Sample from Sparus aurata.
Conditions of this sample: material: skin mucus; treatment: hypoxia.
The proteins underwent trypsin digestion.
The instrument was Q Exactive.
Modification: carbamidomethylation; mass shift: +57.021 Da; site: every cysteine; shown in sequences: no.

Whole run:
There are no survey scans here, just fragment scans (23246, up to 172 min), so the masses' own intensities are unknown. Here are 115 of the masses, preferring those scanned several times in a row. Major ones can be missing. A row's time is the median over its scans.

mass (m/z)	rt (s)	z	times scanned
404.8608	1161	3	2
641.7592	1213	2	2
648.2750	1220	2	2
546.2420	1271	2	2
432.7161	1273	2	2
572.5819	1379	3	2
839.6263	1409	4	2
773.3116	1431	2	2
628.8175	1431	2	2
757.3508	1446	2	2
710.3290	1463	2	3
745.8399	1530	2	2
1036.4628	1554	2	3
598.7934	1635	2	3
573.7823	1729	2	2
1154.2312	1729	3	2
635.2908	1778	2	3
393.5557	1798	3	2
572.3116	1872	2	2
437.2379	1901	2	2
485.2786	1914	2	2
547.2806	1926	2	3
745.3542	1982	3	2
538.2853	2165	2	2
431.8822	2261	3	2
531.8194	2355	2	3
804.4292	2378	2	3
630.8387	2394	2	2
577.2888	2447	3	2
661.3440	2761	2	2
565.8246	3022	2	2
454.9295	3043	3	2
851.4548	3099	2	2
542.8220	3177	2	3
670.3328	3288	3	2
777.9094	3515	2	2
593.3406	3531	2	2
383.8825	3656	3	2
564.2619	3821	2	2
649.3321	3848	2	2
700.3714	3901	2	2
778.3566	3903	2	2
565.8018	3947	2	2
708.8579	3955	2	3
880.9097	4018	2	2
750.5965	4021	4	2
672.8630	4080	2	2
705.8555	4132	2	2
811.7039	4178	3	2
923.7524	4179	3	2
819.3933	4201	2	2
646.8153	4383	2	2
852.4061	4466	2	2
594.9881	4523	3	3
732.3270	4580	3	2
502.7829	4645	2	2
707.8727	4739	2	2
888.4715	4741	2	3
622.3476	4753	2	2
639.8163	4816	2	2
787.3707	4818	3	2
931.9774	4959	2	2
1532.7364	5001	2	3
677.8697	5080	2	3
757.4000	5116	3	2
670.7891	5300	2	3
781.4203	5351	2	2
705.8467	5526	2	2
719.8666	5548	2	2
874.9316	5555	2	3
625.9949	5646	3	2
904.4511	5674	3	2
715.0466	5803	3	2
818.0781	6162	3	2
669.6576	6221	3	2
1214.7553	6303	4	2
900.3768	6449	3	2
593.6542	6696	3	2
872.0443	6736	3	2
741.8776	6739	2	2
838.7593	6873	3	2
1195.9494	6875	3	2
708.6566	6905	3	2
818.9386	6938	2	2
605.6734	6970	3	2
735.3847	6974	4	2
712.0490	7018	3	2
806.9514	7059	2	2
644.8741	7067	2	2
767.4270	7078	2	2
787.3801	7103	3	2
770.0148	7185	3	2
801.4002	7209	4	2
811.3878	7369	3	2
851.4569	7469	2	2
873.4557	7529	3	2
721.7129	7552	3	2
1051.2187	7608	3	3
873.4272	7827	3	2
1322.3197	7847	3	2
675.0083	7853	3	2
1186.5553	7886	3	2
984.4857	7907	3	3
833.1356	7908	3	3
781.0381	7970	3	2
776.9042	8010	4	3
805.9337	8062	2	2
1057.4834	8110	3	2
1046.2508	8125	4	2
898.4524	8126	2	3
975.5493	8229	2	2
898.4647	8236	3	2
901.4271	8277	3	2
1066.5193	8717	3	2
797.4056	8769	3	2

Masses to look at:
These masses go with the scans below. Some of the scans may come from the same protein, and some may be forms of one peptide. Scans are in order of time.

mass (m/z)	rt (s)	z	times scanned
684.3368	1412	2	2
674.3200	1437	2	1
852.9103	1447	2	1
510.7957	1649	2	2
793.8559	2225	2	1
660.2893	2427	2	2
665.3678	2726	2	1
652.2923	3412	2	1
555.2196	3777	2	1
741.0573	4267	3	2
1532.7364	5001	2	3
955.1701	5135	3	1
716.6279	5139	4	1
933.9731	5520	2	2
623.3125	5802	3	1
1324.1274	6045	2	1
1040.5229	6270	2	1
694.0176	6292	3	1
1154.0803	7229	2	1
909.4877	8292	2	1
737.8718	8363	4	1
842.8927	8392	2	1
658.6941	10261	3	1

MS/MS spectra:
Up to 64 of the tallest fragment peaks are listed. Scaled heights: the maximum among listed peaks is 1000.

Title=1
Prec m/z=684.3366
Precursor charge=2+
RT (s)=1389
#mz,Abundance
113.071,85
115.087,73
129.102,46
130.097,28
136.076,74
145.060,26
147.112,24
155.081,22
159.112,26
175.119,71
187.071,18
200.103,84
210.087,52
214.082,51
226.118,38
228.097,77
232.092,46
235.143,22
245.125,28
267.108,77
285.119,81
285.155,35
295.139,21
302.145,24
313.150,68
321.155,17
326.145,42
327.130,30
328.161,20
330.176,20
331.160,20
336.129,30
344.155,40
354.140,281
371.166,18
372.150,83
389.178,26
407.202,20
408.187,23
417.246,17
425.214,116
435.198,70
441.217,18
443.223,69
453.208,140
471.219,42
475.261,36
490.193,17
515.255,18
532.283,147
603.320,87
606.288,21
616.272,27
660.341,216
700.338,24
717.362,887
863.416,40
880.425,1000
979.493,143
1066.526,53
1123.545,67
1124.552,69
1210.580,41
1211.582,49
ID: R(cit)SGSVYGGAGGSGVR
ID confidence: 90%
Interpreted peaks: 880.425 is y10, 717.362 is y9, 660.341 is y8, 532.283 is y6, 979.493 is y11, 603.320 is y7, 372.150 is b4-NH3, 285.119 is b3-NH3, 228.097 is b2-NH3, 136.076 is immonium Y, 175.119 is y1, 1124.552 is y13 13C, 1123.545 is y13, 1066.526 is y12, 214.082 is int SGS-H2O, 1211.582 is y14 13C, 232.092 is int SGS, 471.219 is b5-NH3, 1210.580 is y14, 475.261 is y5, 245.125 is b2, 130.097 is a1, 145.060 is int SG, 389.178 is b4, 700.338 is y9-NH3, 302.145 is b3, 331.160 is int SGSV, 371.166 is b4-H2O, 515.255 is y6-NH3

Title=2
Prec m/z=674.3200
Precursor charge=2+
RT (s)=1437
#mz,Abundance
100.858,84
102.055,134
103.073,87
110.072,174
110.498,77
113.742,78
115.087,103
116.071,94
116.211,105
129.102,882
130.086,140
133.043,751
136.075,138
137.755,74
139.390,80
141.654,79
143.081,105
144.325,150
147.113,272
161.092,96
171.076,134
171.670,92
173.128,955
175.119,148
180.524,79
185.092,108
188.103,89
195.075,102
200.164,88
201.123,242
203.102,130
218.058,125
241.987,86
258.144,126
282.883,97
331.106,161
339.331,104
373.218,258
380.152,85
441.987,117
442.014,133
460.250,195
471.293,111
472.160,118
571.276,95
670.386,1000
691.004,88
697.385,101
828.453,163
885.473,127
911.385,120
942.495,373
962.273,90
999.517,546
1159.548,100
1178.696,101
ID: STCGGGGTPLSPTR
ID confidence: 99%
Interpreted peaks: 670.386 is y6, 133.043 is immonium C(cam), 999.517 is y11, 942.495 is y10, 373.218 is y3, 460.250 is y4, 828.453 is y8, 331.106 is b3-H2O, 175.119 is y1, 171.076 is b2-H2O, 885.473 is y9, 1159.548 is y12, 161.092 is a2, 571.276 is y12-H2O++

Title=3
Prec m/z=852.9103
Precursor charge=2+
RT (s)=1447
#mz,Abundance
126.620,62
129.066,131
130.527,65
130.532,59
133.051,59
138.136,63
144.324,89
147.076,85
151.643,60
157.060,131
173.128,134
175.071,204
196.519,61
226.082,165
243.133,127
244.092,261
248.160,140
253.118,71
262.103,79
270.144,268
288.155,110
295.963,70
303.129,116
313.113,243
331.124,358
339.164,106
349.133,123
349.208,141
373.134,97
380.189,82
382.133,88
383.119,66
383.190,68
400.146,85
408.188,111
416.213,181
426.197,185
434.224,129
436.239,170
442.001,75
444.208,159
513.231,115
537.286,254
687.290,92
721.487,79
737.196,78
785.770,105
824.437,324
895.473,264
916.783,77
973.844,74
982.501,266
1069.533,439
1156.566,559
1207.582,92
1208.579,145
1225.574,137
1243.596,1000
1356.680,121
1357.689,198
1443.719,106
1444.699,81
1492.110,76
ID: SSSSLSSSSASTVTSTTK
ID confidence: 99%
Interpreted peaks: 1243.596 is y13, 1156.566 is y12, 1069.533 is y11, 331.124 is b4-H2O, 824.437 is y8, 270.144 is int SSL-H2O, 982.501 is y10, 895.473 is y9, 244.092 is b3-H2O, 537.286 is y5, 175.071 is b2, 1357.689 is y14 13C, 436.239 is y4, 444.208 is b5-H2O, 349.208 is y3, 248.160 is y2, 157.060 is b2-H2O, 349.133 is b4, 1356.680 is y14, 288.155 is int SSL, 1443.719 is y15, 147.076 is a2, 262.103 is b3

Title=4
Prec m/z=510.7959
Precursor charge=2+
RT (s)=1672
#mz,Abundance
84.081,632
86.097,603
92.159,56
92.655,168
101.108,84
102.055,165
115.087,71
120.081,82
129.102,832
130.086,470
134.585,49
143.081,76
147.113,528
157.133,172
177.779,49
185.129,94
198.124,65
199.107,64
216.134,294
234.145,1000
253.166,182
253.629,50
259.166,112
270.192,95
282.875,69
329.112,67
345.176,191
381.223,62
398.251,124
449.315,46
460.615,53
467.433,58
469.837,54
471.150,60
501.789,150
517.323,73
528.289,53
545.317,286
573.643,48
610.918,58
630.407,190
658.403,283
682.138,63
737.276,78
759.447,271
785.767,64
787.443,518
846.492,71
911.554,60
ID: IRQFLESK
ID confidence: 99%
Interpreted peaks: 234.145 is y2, 129.102 is y1-H2O, 84.081 is immonium K-NH3, 86.097 is immonium L/I, 147.113 is y1, 787.443 is b6, 130.086 is y1-NH3, 216.134 is y2-H2O, 545.317 is b4, 658.403 is b5, 759.447 is a6, 345.176 is y3-H2O, 630.407 is a5, 253.166 is b2-NH3, 102.055 is immonium E, 501.789 is parent-H2O++, 398.251 is b3, 270.192 is b2, 101.108 is immonium K, 120.081 is immonium F, 517.323 is a4, 381.223 is b3-NH3, 528.289 is b4-NH3

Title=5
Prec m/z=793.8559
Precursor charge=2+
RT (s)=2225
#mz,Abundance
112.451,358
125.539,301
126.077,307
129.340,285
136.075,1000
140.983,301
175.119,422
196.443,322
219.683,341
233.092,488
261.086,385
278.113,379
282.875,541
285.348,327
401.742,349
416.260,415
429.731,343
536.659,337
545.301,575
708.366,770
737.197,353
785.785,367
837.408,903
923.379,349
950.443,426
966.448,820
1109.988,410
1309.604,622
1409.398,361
ID: YNSQQEEYEAAVR
ID confidence: 99%
Interpreted peaks: 136.075 is immonium Y, 837.408 is y7, 966.448 is y8, 708.366 is y6, 1309.604 is y11, 545.301 is y5, 175.119 is y1, 416.260 is y4, 261.086 is b2-NH3, 278.113 is b2

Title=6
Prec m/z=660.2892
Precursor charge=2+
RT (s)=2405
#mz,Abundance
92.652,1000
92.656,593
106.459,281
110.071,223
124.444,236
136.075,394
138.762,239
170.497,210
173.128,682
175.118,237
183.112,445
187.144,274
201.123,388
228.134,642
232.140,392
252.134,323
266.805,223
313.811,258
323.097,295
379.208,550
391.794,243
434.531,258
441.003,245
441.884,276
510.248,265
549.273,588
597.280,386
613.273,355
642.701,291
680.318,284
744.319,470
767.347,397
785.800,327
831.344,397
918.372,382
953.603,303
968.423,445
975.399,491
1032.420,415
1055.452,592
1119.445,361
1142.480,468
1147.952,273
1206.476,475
ID: ISSGGSSM(ox)SMFGR
ID confidence: 85%
Alternatives: ISSGGSSMSM(ox)FGR (10%)
Interpreted peaks, assuming the first: 173.128 is a2, 1055.452 is y11-CH4SO, 379.208 is y3, 975.399 is y9, 1206.476 is y12, 744.319 is y6, 1142.480 is y12-CH4SO, 183.112 is b2-H2O, 968.423 is y10-CH4SO, 1032.420 is y10, 767.347 is y7-CH4SO, 831.344 is y7, 232.140 is y2, 201.123 is b2, 597.280 is y5, 918.372 is y8, 1119.445 is y11, 680.318 is y6-CH4SO, 510.248 is y4, 175.118 is y1

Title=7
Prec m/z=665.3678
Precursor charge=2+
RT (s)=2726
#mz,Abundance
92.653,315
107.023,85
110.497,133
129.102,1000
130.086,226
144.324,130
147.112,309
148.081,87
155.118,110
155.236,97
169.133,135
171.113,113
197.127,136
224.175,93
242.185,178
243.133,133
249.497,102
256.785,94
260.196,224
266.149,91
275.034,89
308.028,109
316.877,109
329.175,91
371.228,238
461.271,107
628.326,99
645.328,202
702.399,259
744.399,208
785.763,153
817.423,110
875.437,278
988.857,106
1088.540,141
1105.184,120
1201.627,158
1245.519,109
ID: KLEAAN(deam)AELELK
ID confidence: 99%
Interpreted peaks: 129.102 is y1-H2O, 147.112 is y1, 702.399 is y6, 371.228 is b3, 130.086 is y1-NH3, 260.196 is y2, 242.185 is b2, 1201.627 is y11, 1088.540 is y10, 817.423 is y7, 628.326 is b6, 224.175 is b2-H2O

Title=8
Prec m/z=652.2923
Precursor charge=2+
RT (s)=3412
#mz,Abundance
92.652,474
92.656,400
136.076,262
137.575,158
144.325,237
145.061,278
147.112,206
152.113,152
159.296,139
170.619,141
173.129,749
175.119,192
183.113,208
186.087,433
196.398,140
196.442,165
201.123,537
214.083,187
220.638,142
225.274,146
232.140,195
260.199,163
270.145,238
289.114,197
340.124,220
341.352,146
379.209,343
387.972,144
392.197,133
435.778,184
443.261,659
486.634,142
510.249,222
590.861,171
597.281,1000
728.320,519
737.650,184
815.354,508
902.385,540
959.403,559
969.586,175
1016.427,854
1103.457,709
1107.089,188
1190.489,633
Against scan 6, the neutral mass is about 15.99 Da lighter. Shared peaks include scan 6's b2, y1, y2, y3, y4 and y5. Moved by the same mass: that scan's y6 to 728.320, y7 to 815.354, y8 to 902.385, y9 to 959.403, y10 to 1016.427.
ID: ISSGGSSMSMFGR
ID confidence: 99%
Interpreted peaks: 597.281 is y5, 1016.427 is y10, 173.129 is a2, 1103.457 is y11, 1190.489 is y12, 959.403 is y9, 902.385 is y8, 201.123 is b2, 728.320 is y6, 815.354 is y7, 379.209 is y3, 145.061 is int SG, 270.145 is b3-H2O, 510.249 is y4, 183.113 is b2-H2O, 289.114 is int SSGG, 232.140 is y2, 175.119 is y1

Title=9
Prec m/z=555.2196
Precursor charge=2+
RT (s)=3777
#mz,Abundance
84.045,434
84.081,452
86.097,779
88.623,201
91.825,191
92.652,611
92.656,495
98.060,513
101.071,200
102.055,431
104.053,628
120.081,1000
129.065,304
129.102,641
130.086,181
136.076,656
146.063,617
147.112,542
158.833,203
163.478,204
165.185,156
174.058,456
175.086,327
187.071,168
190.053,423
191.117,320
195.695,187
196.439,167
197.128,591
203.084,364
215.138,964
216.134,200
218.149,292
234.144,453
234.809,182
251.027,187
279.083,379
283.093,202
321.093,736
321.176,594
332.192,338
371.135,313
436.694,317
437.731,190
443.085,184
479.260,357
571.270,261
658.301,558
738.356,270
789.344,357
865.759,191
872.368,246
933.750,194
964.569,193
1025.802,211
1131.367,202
ID: (ac)-M(ox)MMSSYSSK
ID confidence: 50%
Alternatives: (ac)-MM(ox)MSSYSSK (45%)
Interpreted peaks, assuming the first: 321.093 is b2, 136.076 is immonium Y, 129.102 is y1-H2O, 104.053 is immonium M, 321.176 is y3, 658.301 is y6, 147.112 is y1, 234.144 is y2, 84.081 is immonium K-NH3, 190.053 is b1, 789.344 is y7, 571.270 is y5, 216.134 is y2-H2O, 130.086 is y1-NH3

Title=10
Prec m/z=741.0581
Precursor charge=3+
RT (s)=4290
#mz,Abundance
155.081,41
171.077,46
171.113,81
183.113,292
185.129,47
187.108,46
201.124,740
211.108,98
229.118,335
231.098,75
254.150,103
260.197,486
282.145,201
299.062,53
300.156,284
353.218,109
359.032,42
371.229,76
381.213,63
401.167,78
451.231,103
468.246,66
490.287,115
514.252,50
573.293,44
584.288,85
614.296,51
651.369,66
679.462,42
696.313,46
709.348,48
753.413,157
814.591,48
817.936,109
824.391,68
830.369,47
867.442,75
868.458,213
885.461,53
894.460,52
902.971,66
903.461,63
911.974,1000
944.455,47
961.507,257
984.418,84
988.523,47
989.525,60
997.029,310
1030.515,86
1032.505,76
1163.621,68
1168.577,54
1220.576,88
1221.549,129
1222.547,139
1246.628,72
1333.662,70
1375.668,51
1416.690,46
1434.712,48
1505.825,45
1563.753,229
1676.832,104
ID: EVAVSTETLQTSRSEITEIK
ID confidence: 99%
Interpreted peaks: 911.974 is y16++, 201.124 is a2, 260.197 is y2, 229.118 is b2, 997.029 is y18++, 300.156 is b3, 961.507 is y17++, 868.458 is y15++, 282.145 is b3-H2O, 753.413 is y13++, 490.287 is y4, 817.936 is y14++, 211.108 is b2-H2O, 171.113 is int VA, 371.229 is y3-H2O, 231.098 is int TE, 1246.628 is b12, 1163.621 is y10, 902.971 is y16-H2O++, 468.246 is b5-H2O, 903.461 is y16-NH3++, 381.213 is b4-H2O, 988.523 is y18-NH3++, 187.108 is int VS, 1505.825 is y13

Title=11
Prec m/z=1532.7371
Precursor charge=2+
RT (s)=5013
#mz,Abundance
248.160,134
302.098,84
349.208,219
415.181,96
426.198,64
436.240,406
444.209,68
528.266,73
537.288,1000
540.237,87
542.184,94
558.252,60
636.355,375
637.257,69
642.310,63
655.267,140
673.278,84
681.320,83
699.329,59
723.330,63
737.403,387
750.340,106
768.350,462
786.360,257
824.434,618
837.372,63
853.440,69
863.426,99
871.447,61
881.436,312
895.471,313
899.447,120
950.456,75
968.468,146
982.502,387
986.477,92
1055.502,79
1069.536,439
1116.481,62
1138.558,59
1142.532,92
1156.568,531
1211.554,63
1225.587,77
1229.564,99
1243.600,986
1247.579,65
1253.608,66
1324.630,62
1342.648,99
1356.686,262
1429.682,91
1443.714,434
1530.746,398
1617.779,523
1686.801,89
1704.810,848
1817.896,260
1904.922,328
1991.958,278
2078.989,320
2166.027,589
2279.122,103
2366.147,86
Against scan 3, the neutral mass is about 1359.65 Da heavier. Shared peaks include scan 3's y8, y9, y10, y11, y12, y13, y14 and y15.
ID: LLDGEGGGSISSSSLSSSSLSSSSASTVTSTTK
ID confidence: 99%
Interpreted peaks: 537.288 is y5, 1243.600 is y13, 1704.810 is y18, 824.434 is y8, 2166.027 is y23, 1156.568 is y12, 1617.779 is y17, 768.350 is b9-H2O, 1069.536 is y11, 1443.714 is y15, 436.240 is y4, 1530.746 is y16, 737.403 is y7, 982.502 is y10, 636.355 is y6, 1904.922 is y20, 2078.989 is y22, 895.471 is y9, 881.436 is b10-H2O, 1991.958 is y21, 1356.686 is y14, 1817.896 is y19, 786.360 is b9, 349.208 is y3, 968.468 is b11-H2O, 248.160 is y2, 899.447 is b10, 2279.122 is y24, 1229.564 is b14-H2O, 1342.648 is b15-H2O, 415.181 is int LDGE, 986.477 is b11, 1142.532 is b13-H2O, 1429.682 is b16-H2O, 1686.801 is y18-H2O, 2366.147 is y25, 302.098 is int DGE, 681.320 is b8-H2O, 1055.502 is b12-H2O, 1225.587 is y13-H2O, 528.266 is b5, 1247.579 is b14, 642.310 is b7, 1324.630 is y29-H2O++, 871.447 is a10, 699.329 is b8, 1138.558 is y12-H2O

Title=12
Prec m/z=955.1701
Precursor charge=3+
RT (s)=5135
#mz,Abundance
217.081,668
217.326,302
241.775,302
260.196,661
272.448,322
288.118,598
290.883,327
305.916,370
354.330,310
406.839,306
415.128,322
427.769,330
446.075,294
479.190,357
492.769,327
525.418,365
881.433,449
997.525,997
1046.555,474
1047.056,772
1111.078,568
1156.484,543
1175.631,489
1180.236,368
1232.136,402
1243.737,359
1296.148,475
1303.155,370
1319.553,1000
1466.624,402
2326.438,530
ID: SEALNKEVAVSTETLQTSRSEITEIK
ID confidence: 60%
Interpreted peaks: 1047.056 is y19++ 13C, 217.081 is b2, 260.196 is y2, 288.118 is b3, 1111.078 is y20++, 1046.555 is y19++, 1232.136 is y22++

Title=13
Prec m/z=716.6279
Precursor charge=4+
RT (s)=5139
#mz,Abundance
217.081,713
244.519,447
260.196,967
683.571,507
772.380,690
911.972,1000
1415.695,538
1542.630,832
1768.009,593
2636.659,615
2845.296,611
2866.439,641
ID: SEALNKEVAVSTETLQTSRSEITEIK
ID confidence: 60%
Interpreted peaks: 911.972 is y16++, 260.196 is y2, 217.081 is b2, 772.380 is b7

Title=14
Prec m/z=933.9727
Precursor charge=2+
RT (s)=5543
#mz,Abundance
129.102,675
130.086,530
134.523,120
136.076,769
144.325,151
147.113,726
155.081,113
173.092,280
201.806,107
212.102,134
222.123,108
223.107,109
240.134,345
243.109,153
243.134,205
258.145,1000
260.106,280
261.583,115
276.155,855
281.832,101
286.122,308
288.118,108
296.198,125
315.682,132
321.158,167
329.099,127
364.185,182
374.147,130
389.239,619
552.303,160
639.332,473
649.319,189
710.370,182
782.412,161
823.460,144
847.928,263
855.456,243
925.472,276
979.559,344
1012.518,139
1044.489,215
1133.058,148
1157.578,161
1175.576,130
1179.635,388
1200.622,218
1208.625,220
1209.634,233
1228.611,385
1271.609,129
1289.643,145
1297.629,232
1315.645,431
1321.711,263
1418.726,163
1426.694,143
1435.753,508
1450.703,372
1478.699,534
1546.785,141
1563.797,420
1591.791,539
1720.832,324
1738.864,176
ID: ATMQNLNDRLASYLEK
ID confidence: 99%
Interpreted peaks: 258.145 is y2-H2O, 276.155 is y2, 136.076 is immonium Y, 147.113 is y1, 129.102 is y1-H2O, 389.239 is y3, 1591.791 is b14, 1478.699 is b13, 130.086 is y1-NH3, 1435.753 is y12, 639.332 is y5, 1315.645 is b12, 1563.797 is y13, 1228.611 is b11, 1450.703 is a13, 979.559 is y8, 1720.832 is b15, 286.122 is b3-H2O, 173.092 is b2, 260.106 is int MQ, 1321.711 is y11, 847.928 is y14++, 1209.634 is y10 13C, 1297.629 is b12-H2O, 1208.625 is y10, 1200.622 is a11, 1044.489 is b9, 243.134 is int LE, 649.319 is b12-H2O++, 710.370 is y6, 364.185 is int SYL, 1418.726 is y12-NH3, 782.412 is y13++, 1157.578 is b10, 552.303 is y4, 243.109 is int QN, 823.460 is y7, 1546.785 is y13-NH3, 374.147 is int MQN, 155.081 is b2-H2O

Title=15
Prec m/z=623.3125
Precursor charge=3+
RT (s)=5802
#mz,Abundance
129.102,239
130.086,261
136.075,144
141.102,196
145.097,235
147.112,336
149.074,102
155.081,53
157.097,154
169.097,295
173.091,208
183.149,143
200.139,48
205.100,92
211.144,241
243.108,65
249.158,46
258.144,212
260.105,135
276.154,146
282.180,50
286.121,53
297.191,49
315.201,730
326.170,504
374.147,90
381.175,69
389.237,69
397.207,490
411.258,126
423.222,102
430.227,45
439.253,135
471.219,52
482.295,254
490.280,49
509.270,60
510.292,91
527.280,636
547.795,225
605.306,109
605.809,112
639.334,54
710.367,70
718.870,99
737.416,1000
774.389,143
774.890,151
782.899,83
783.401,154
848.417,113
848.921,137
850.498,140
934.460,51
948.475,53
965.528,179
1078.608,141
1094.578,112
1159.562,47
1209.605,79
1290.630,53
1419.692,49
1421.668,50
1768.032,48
Relative to scan 14, this peptide measures about 0.98 Da heavier. Shared peaks include scan 14's b2, y1, y2, y3, y5 and y6. Moved by the same mass, divided by the ion's charge: that scan's y10 to 1209.605, y13++ to 782.899, y14++ to 848.417.
ID: ATMQNLN(deam)DRLASYLEK
ID confidence: 99%
Interpreted peaks: 147.112 is y1, 130.086 is y1-NH3, 129.102 is y1-H2O, 145.097 is a2, 547.795 is y9++, 258.144 is y2-H2O, 173.091 is b2, 783.401 is y13++ 13C, 774.890 is y13-NH3++ 13C, 276.154 is y2, 136.075 is immonium Y, 774.389 is y13-NH3++, 848.921 is y14++ 13C, 848.417 is y14++, 605.809 is y10++ 13C, 1094.578 is y9, 605.306 is y10++, 718.870 is y12++, 374.147 is int MQN, 782.899 is y13++, 1209.605 is y10, 710.367 is y6, 389.237 is y3, 639.334 is y5, 155.081 is b2-H2O, 286.121 is b3-H2O, 471.219 is int QNLN(deam), 934.460 is parent++, 490.280 is y8++

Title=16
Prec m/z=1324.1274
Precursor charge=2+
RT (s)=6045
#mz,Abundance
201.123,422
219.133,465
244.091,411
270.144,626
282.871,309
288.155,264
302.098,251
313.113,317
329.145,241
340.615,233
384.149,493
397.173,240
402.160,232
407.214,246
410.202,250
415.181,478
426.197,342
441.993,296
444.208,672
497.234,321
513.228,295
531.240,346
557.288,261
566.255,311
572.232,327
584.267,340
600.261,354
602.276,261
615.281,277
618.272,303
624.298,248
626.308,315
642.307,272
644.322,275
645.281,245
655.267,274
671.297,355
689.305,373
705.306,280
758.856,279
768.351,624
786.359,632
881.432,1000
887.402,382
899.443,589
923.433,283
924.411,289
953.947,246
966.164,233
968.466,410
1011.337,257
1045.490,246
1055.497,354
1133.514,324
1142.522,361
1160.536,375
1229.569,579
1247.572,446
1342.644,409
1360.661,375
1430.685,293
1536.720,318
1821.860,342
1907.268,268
Relative to scan 11, the neutral mass is about 417.22 Da lighter. Recurring here: scan 11's b7, b9, b10 and b14. Shifted by that mass: scan 11's y6 to 219.133 (y2 here), y8 to 407.214 (y4 here).
ID: LLDGEGGGSISSSSLSSSSLSSSSASTVT
ID confidence: 90%
Interpreted peaks: 881.432 is b10-H2O, 786.359 is b9, 270.144 is int SIS-H2O, 768.351 is b9-H2O, 899.443 is b10, 1229.569 is b14-H2O, 415.181 is int LDGE, 219.133 is y2, 1247.572 is b14, 201.123 is y2-H2O, 244.091 is int GEG, 968.466 is b11-H2O, 1342.644 is b15-H2O, 1160.536 is b13, 1360.661 is b15, 1142.522 is b13-H2O, 1055.497 is b12-H2O, 1821.860 is b20, 642.307 is b7, 288.155 is int SIS, 302.098 is int DGE, 624.298 is b7-H2O, 407.214 is y4

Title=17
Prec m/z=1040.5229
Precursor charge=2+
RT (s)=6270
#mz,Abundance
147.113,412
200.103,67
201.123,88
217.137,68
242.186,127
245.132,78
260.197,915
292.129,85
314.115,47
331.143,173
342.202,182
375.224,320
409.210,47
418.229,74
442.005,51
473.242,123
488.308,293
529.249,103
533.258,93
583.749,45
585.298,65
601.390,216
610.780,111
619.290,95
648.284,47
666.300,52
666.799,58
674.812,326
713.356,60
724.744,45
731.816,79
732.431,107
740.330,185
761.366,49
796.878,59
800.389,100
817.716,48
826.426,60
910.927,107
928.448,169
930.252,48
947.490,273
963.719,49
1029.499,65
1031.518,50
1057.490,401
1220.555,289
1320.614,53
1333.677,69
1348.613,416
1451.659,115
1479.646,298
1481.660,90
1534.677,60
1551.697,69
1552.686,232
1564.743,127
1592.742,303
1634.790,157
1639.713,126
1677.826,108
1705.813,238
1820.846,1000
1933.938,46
ID: ADLERQSQEYQMLLDIK
ID confidence: 99%
Interpreted peaks: 1820.846 is b15, 260.197 is y2, 1348.613 is b11, 147.113 is y1, 1057.490 is b9, 674.812 is b11++, 375.224 is y3, 1592.742 is b13, 1479.646 is b12, 488.308 is y4, 1220.555 is b10, 947.490 is y15++, 1705.813 is b14, 601.390 is y5, 740.330 is b12++, 342.202 is int LLD, 928.448 is b8, 1564.743 is a13, 242.186 is y2-H2O, 473.242 is int MLLD, 1451.659 is a12, 610.780 is b10++, 1677.826 is a14, 910.927 is b15++, 732.431 is y6, 529.249 is b9++, 800.389 is b7, 292.129 is int YQ, 731.816 is b12-NH3++, 245.132 is int ML, 217.137 is int ML-CO, 1029.499 is a9, 585.298 is b5, 826.426 is y13++, 713.356 is b6, 796.878 is b13++, 666.799 is b11-NH3++ 13C, 1320.614 is a11, 666.300 is b11-NH3++, 1031.518 is parent-H2O++, 1933.938 is b16

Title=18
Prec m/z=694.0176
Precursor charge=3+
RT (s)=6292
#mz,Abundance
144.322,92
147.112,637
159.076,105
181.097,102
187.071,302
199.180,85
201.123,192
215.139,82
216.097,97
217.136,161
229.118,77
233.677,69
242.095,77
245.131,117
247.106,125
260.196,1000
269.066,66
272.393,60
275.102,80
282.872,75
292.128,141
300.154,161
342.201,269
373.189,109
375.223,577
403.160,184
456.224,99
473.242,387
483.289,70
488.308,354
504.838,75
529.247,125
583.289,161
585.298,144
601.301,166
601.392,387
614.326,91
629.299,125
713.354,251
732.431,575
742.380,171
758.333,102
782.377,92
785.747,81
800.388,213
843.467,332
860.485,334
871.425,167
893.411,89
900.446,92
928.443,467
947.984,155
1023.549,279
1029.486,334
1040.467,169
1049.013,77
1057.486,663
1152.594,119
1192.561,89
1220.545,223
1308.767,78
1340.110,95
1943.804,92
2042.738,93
The same neutral mass as scan 17, in a different charge state and at about the same time. Shared peaks include scan 17's b9++, b10, y1, y2, y3, y4, y5 and y6.
ID: ADLERQSQEYQMLLDIK
ID confidence: 99%
Interpreted peaks: 260.196 is y2, 1057.486 is b9, 147.112 is y1, 375.223 is y3, 732.431 is y6, 928.443 is b8, 473.242 is int MLLD, 601.392 is y5, 488.308 is y4, 860.485 is y7, 1029.486 is a9, 843.467 is y7-NH3, 187.071 is b2, 1023.549 is y8, 342.201 is int LLD, 713.354 is b6, 1220.545 is b10, 800.388 is b7, 201.123 is int DL-CO, 1040.467 is b9-NH3, 217.136 is int ML-CO, 300.154 is b3, 585.298 is b5, 292.128 is int YQ, 529.247 is b9++, 1152.594 is y9, 245.131 is int ML, 373.189 is int QML, 159.076 is a2, 216.097 is int QS, 900.446 is a8, 782.377 is b7-H2O, 1192.561 is a10, 229.118 is int DL

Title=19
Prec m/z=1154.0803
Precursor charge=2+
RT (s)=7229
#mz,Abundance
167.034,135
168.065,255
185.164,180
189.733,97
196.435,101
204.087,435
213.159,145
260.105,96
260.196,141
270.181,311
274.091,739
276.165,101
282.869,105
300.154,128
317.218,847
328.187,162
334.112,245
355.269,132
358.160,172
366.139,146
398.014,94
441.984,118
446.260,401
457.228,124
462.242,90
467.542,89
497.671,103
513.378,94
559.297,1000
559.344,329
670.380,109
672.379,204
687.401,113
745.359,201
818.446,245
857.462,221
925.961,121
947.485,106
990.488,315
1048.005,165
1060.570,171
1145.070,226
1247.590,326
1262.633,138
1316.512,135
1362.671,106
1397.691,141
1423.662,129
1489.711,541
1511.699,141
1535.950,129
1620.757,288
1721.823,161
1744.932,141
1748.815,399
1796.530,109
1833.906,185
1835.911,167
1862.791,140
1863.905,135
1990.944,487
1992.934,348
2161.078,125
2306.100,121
ID: VLDELTMSRSDLEMQIEGLK
ID confidence: 99%
Interpreted peaks: 317.218 is y3, 1489.711 is b13, 1990.944 is b17, 446.260 is y4, 1748.815 is b15, 559.344 is y5, 1247.590 is b11, 990.488 is y17++, 1620.757 is b14, 818.446 is y7, 1145.070 is parent-H2O++, 745.359 is b13++, 1833.906 is y16-NH3, 185.164 is a2, 358.160 is int LDE, 1060.570 is y9, 1048.005 is y18++, 328.187 is b3, 213.159 is b2, 260.196 is y2, 1262.633 is y11, 300.154 is int IEG, 457.228 is b4, 925.961 is y16++, 687.401 is y6, 670.380 is y6-NH3, 947.485 is y8, 260.105 is int MQ

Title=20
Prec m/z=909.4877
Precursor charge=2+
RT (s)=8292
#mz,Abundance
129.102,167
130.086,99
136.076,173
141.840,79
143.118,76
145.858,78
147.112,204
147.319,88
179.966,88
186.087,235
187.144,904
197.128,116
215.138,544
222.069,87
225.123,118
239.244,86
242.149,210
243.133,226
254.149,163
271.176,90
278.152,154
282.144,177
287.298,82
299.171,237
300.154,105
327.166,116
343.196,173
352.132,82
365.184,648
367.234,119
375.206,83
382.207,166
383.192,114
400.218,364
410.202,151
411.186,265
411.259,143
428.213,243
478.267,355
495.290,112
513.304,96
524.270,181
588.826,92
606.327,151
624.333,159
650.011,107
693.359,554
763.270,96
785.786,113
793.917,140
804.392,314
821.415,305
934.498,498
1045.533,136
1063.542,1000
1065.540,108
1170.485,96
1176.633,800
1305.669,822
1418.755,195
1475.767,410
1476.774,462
ID: TLQGLEIELQSQLSMK
ID confidence: 70%
Alternatives: TIQGLEIELQSQLSMK (30%)
Interpreted peaks, assuming the first: 1063.542 is y9, 187.144 is a2, 1305.669 is y11, 1176.633 is y10, 365.184 is y3, 693.359 is y6, 215.138 is b2, 934.498 is y8, 1476.774 is y13 13C, 1475.767 is y13, 400.218 is b4, 478.267 is y4, 804.392 is y7-NH3, 821.415 is y7, 428.213 is int QGLE, 299.171 is int LQG, 186.087 is int QG, 243.133 is int LE, 242.149 is int LQ, 147.112 is y1, 1418.755 is y12, 282.144 is int GLE-H2O, 343.196 is b3, 129.102 is y1-H2O, 382.207 is b4-H2O, 624.333 is b6-H2O, 278.152 is y2, 606.327 is y5, 1045.533 is y9-H2O, 225.123 is int LE-H2O, 197.128 is b2-H2O, 383.192 is b4-NH3, 495.290 is b5-H2O, 300.154 is int GLE, 130.086 is y1-NH3, 513.304 is b5

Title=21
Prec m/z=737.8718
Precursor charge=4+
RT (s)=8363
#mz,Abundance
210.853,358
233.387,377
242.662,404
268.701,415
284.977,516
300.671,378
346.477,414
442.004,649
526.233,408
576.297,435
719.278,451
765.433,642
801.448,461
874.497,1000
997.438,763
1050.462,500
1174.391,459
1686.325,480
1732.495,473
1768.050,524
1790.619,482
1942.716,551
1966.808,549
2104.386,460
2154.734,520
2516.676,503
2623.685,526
ID: TSPSSRDYSGFYATIAELQGKIQEATK
ID confidence: 60%
Interpreted peaks: 874.497 is y8, 765.433 is y14++, 576.297 is y5

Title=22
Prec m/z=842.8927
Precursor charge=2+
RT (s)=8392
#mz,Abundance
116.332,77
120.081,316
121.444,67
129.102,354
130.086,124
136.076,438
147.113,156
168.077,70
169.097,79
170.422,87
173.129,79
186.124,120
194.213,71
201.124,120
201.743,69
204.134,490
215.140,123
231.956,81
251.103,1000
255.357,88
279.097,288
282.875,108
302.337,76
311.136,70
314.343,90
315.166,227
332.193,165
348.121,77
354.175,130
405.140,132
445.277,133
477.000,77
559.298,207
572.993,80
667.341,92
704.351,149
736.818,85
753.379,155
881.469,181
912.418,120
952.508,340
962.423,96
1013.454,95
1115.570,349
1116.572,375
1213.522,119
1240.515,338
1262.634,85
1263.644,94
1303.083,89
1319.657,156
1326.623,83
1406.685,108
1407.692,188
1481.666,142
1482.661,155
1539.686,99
ID: DYSGFYATIAELQGK with a sodium ion in place of a proton (+21.982 Da) (unlocalised)
ID confidence: 90%
Interpreted peaks: 251.103 is a2, 204.134 is y2, 136.076 is immonium Y, 1116.572 is y10 13C, 129.102 is y1-H2O, 1115.570 is y10, 952.508 is y9, 1240.515 is b11, 120.081 is immonium F, 279.097 is b2, 315.166 is y3-NH3, 881.469 is y8, 332.193 is y3, 147.113 is y1, 1319.657 is y12, 1482.661 is b13 13C, 1481.666 is b13, 445.277 is y4, 405.140 is b4-H2O, 130.086 is y1-NH3, 215.140 is int TI, 186.124 is y2-H2O, 1406.685 is y13, 1263.644 is y11 13C, 667.341 is y6, 1262.634 is y11, 348.121 is b3-H2O

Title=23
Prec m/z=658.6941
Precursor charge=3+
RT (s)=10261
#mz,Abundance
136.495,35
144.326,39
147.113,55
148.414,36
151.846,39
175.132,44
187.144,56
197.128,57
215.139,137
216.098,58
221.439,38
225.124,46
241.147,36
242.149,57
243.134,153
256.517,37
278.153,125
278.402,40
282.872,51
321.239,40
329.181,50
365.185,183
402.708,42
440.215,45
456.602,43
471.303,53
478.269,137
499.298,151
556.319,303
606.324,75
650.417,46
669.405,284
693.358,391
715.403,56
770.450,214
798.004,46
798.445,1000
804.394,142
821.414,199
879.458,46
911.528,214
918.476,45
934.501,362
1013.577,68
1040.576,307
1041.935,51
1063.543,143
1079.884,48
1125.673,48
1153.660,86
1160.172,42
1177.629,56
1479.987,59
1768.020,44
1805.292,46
ID: RTLQGLEIELQSQLSMK
ID confidence: 70%
Alternatives: RTIQGLEIELQSQLSMK (30%)
Interpreted peaks, assuming the first: 798.445 is b7, 693.358 is y6, 934.501 is y8, 1040.576 is b9, 556.319 is b5, 669.405 is b6, 911.528 is b8, 770.450 is a7, 821.414 is y7, 365.185 is y3, 243.134 is int LE, 499.298 is b4, 1063.543 is y9, 804.394 is y7-NH3, 215.139 is int TL, 478.269 is y4, 278.153 is y2, 1153.660 is b10, 606.324 is y5, 216.098 is int QS, 242.149 is int LQ, 197.128 is int TL-H2O, 187.144 is int TL-CO, 147.113 is y1, 471.303 is a4, 329.181 is int LQS, 225.124 is int LE-H2O, 241.147 is b4-H2O++

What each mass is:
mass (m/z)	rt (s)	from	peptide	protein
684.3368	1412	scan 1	R(cit)SGSVYGGAGGSGVR	Keratin, type I cytoskeletal 13-like (A0A671WEC4) (or a close relative)
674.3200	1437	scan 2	STCGGGGTPLSPTR	LMNB1
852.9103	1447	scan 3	SSSSLSSSSASTVTSTTK	Keratin, type I cytoskeletal 13-like (A0A671WEC4) (or a close relative)
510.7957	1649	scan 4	IRQFLESK	Keratin, type I cytoskeletal 13-like (A0A671WEC4) (or a close relative)
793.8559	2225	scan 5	YNSQQEEYEAAVR	DSP
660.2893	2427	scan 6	ISSGGSSM(ox)SMFGR (site uncertain)	Keratin, type I cytoskeletal 13-like (A0A671WEC4) (or a close relative)
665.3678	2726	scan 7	KLEAAN(deam)AELELK	Keratin, type I cytoskeletal 13-like (A0A671WEC4) (or a close relative)
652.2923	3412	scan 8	ISSGGSSMSMFGR	Keratin, type I cytoskeletal 13-like (A0A671WEC4) (or a close relative)
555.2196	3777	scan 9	(ac)-M(ox)MMSSYSSK (site uncertain)	Keratin, type I cytoskeletal 13-like (A0A671WEC4) (or a close relative)
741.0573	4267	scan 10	EVAVSTETLQTSRSEITEIK	Keratin, type I cytoskeletal 13-like (A0A671WEC4) (or a close relative)
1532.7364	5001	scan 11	LLDGEGGGSISSSSLSSSSLSSSSASTVTSTTK	Keratin, type I cytoskeletal 13-like (A0A671WEC4) (or a close relative)
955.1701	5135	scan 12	SEALNKEVAVSTETLQTSRSEITEIK (uncertain)	Keratin, type I cytoskeletal 13-like (A0A671WEC4) (or a close relative), if the peptide is right
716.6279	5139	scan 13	SEALNKEVAVSTETLQTSRSEITEIK (uncertain)	Keratin, type I cytoskeletal 13-like (A0A671WEC4) (or a close relative), if the peptide is right
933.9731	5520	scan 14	ATMQNLNDRLASYLEK	Keratin, type I cytoskeletal 13-like (A0A671WEC4) (or a close relative)
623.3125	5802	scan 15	ATMQNLN(deam)DRLASYLEK	Keratin, type I cytoskeletal 13-like (A0A671WEC4) (or a close relative)
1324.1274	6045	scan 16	LLDGEGGGSISSSSLSSSSLSSSSASTVT	Keratin, type I cytoskeletal 13-like (A0A671WEC4) (or a close relative)
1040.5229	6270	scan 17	ADLERQSQEYQMLLDIK	Keratin, type I cytoskeletal 13-like (A0A671WEC4) (or a close relative)
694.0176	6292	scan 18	ADLERQSQEYQMLLDIK	Keratin, type I cytoskeletal 13-like (A0A671WEC4) (or a close relative)
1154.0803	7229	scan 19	VLDELTMSRSDLEMQIEGLK	Keratin, type I cytoskeletal 13-like (A0A671WEC4) (or a close relative)
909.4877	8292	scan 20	TLQGLEIELQSQLSMK (I or L uncertain)	Keratin, type I cytoskeletal 13-like (A0A671WEC4) (or a close relative)
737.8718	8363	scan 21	TSPSSRDYSGFYATIAELQGKIQEATK (uncertain)	Keratin, type I cytoskeletal 13-like (A0A671WEC4) (or a close relative), if the peptide is right
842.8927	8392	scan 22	DYSGFYATIAELQGK + a sodium ion in place of a proton (+21.982 Da) (site open)	Keratin, type I cytoskeletal 13-like (A0A671WEC4) (or a close relative)
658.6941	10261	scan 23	RTLQGLEIELQSQLSMK (I or L uncertain)	Keratin, type I cytoskeletal 13-like (A0A671WEC4) (or a close relative)

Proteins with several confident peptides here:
- Scans 1, 3, 4, 6, 7, 8, 9, 10, 11, 14, 15, 16, 17, 18, 19, 20, 22 and 23: 15 peptides of Keratin, type I cytoskeletal 13-like (LOC115575999, A0A671WEC4). These scans cover residues 1-9, 22-49, 101-116, 119-138, 145-159, 208-227, 300-336, 373-389 and 402-434 of its 461 residues. Scans 12, 13 and 21 may belong here too.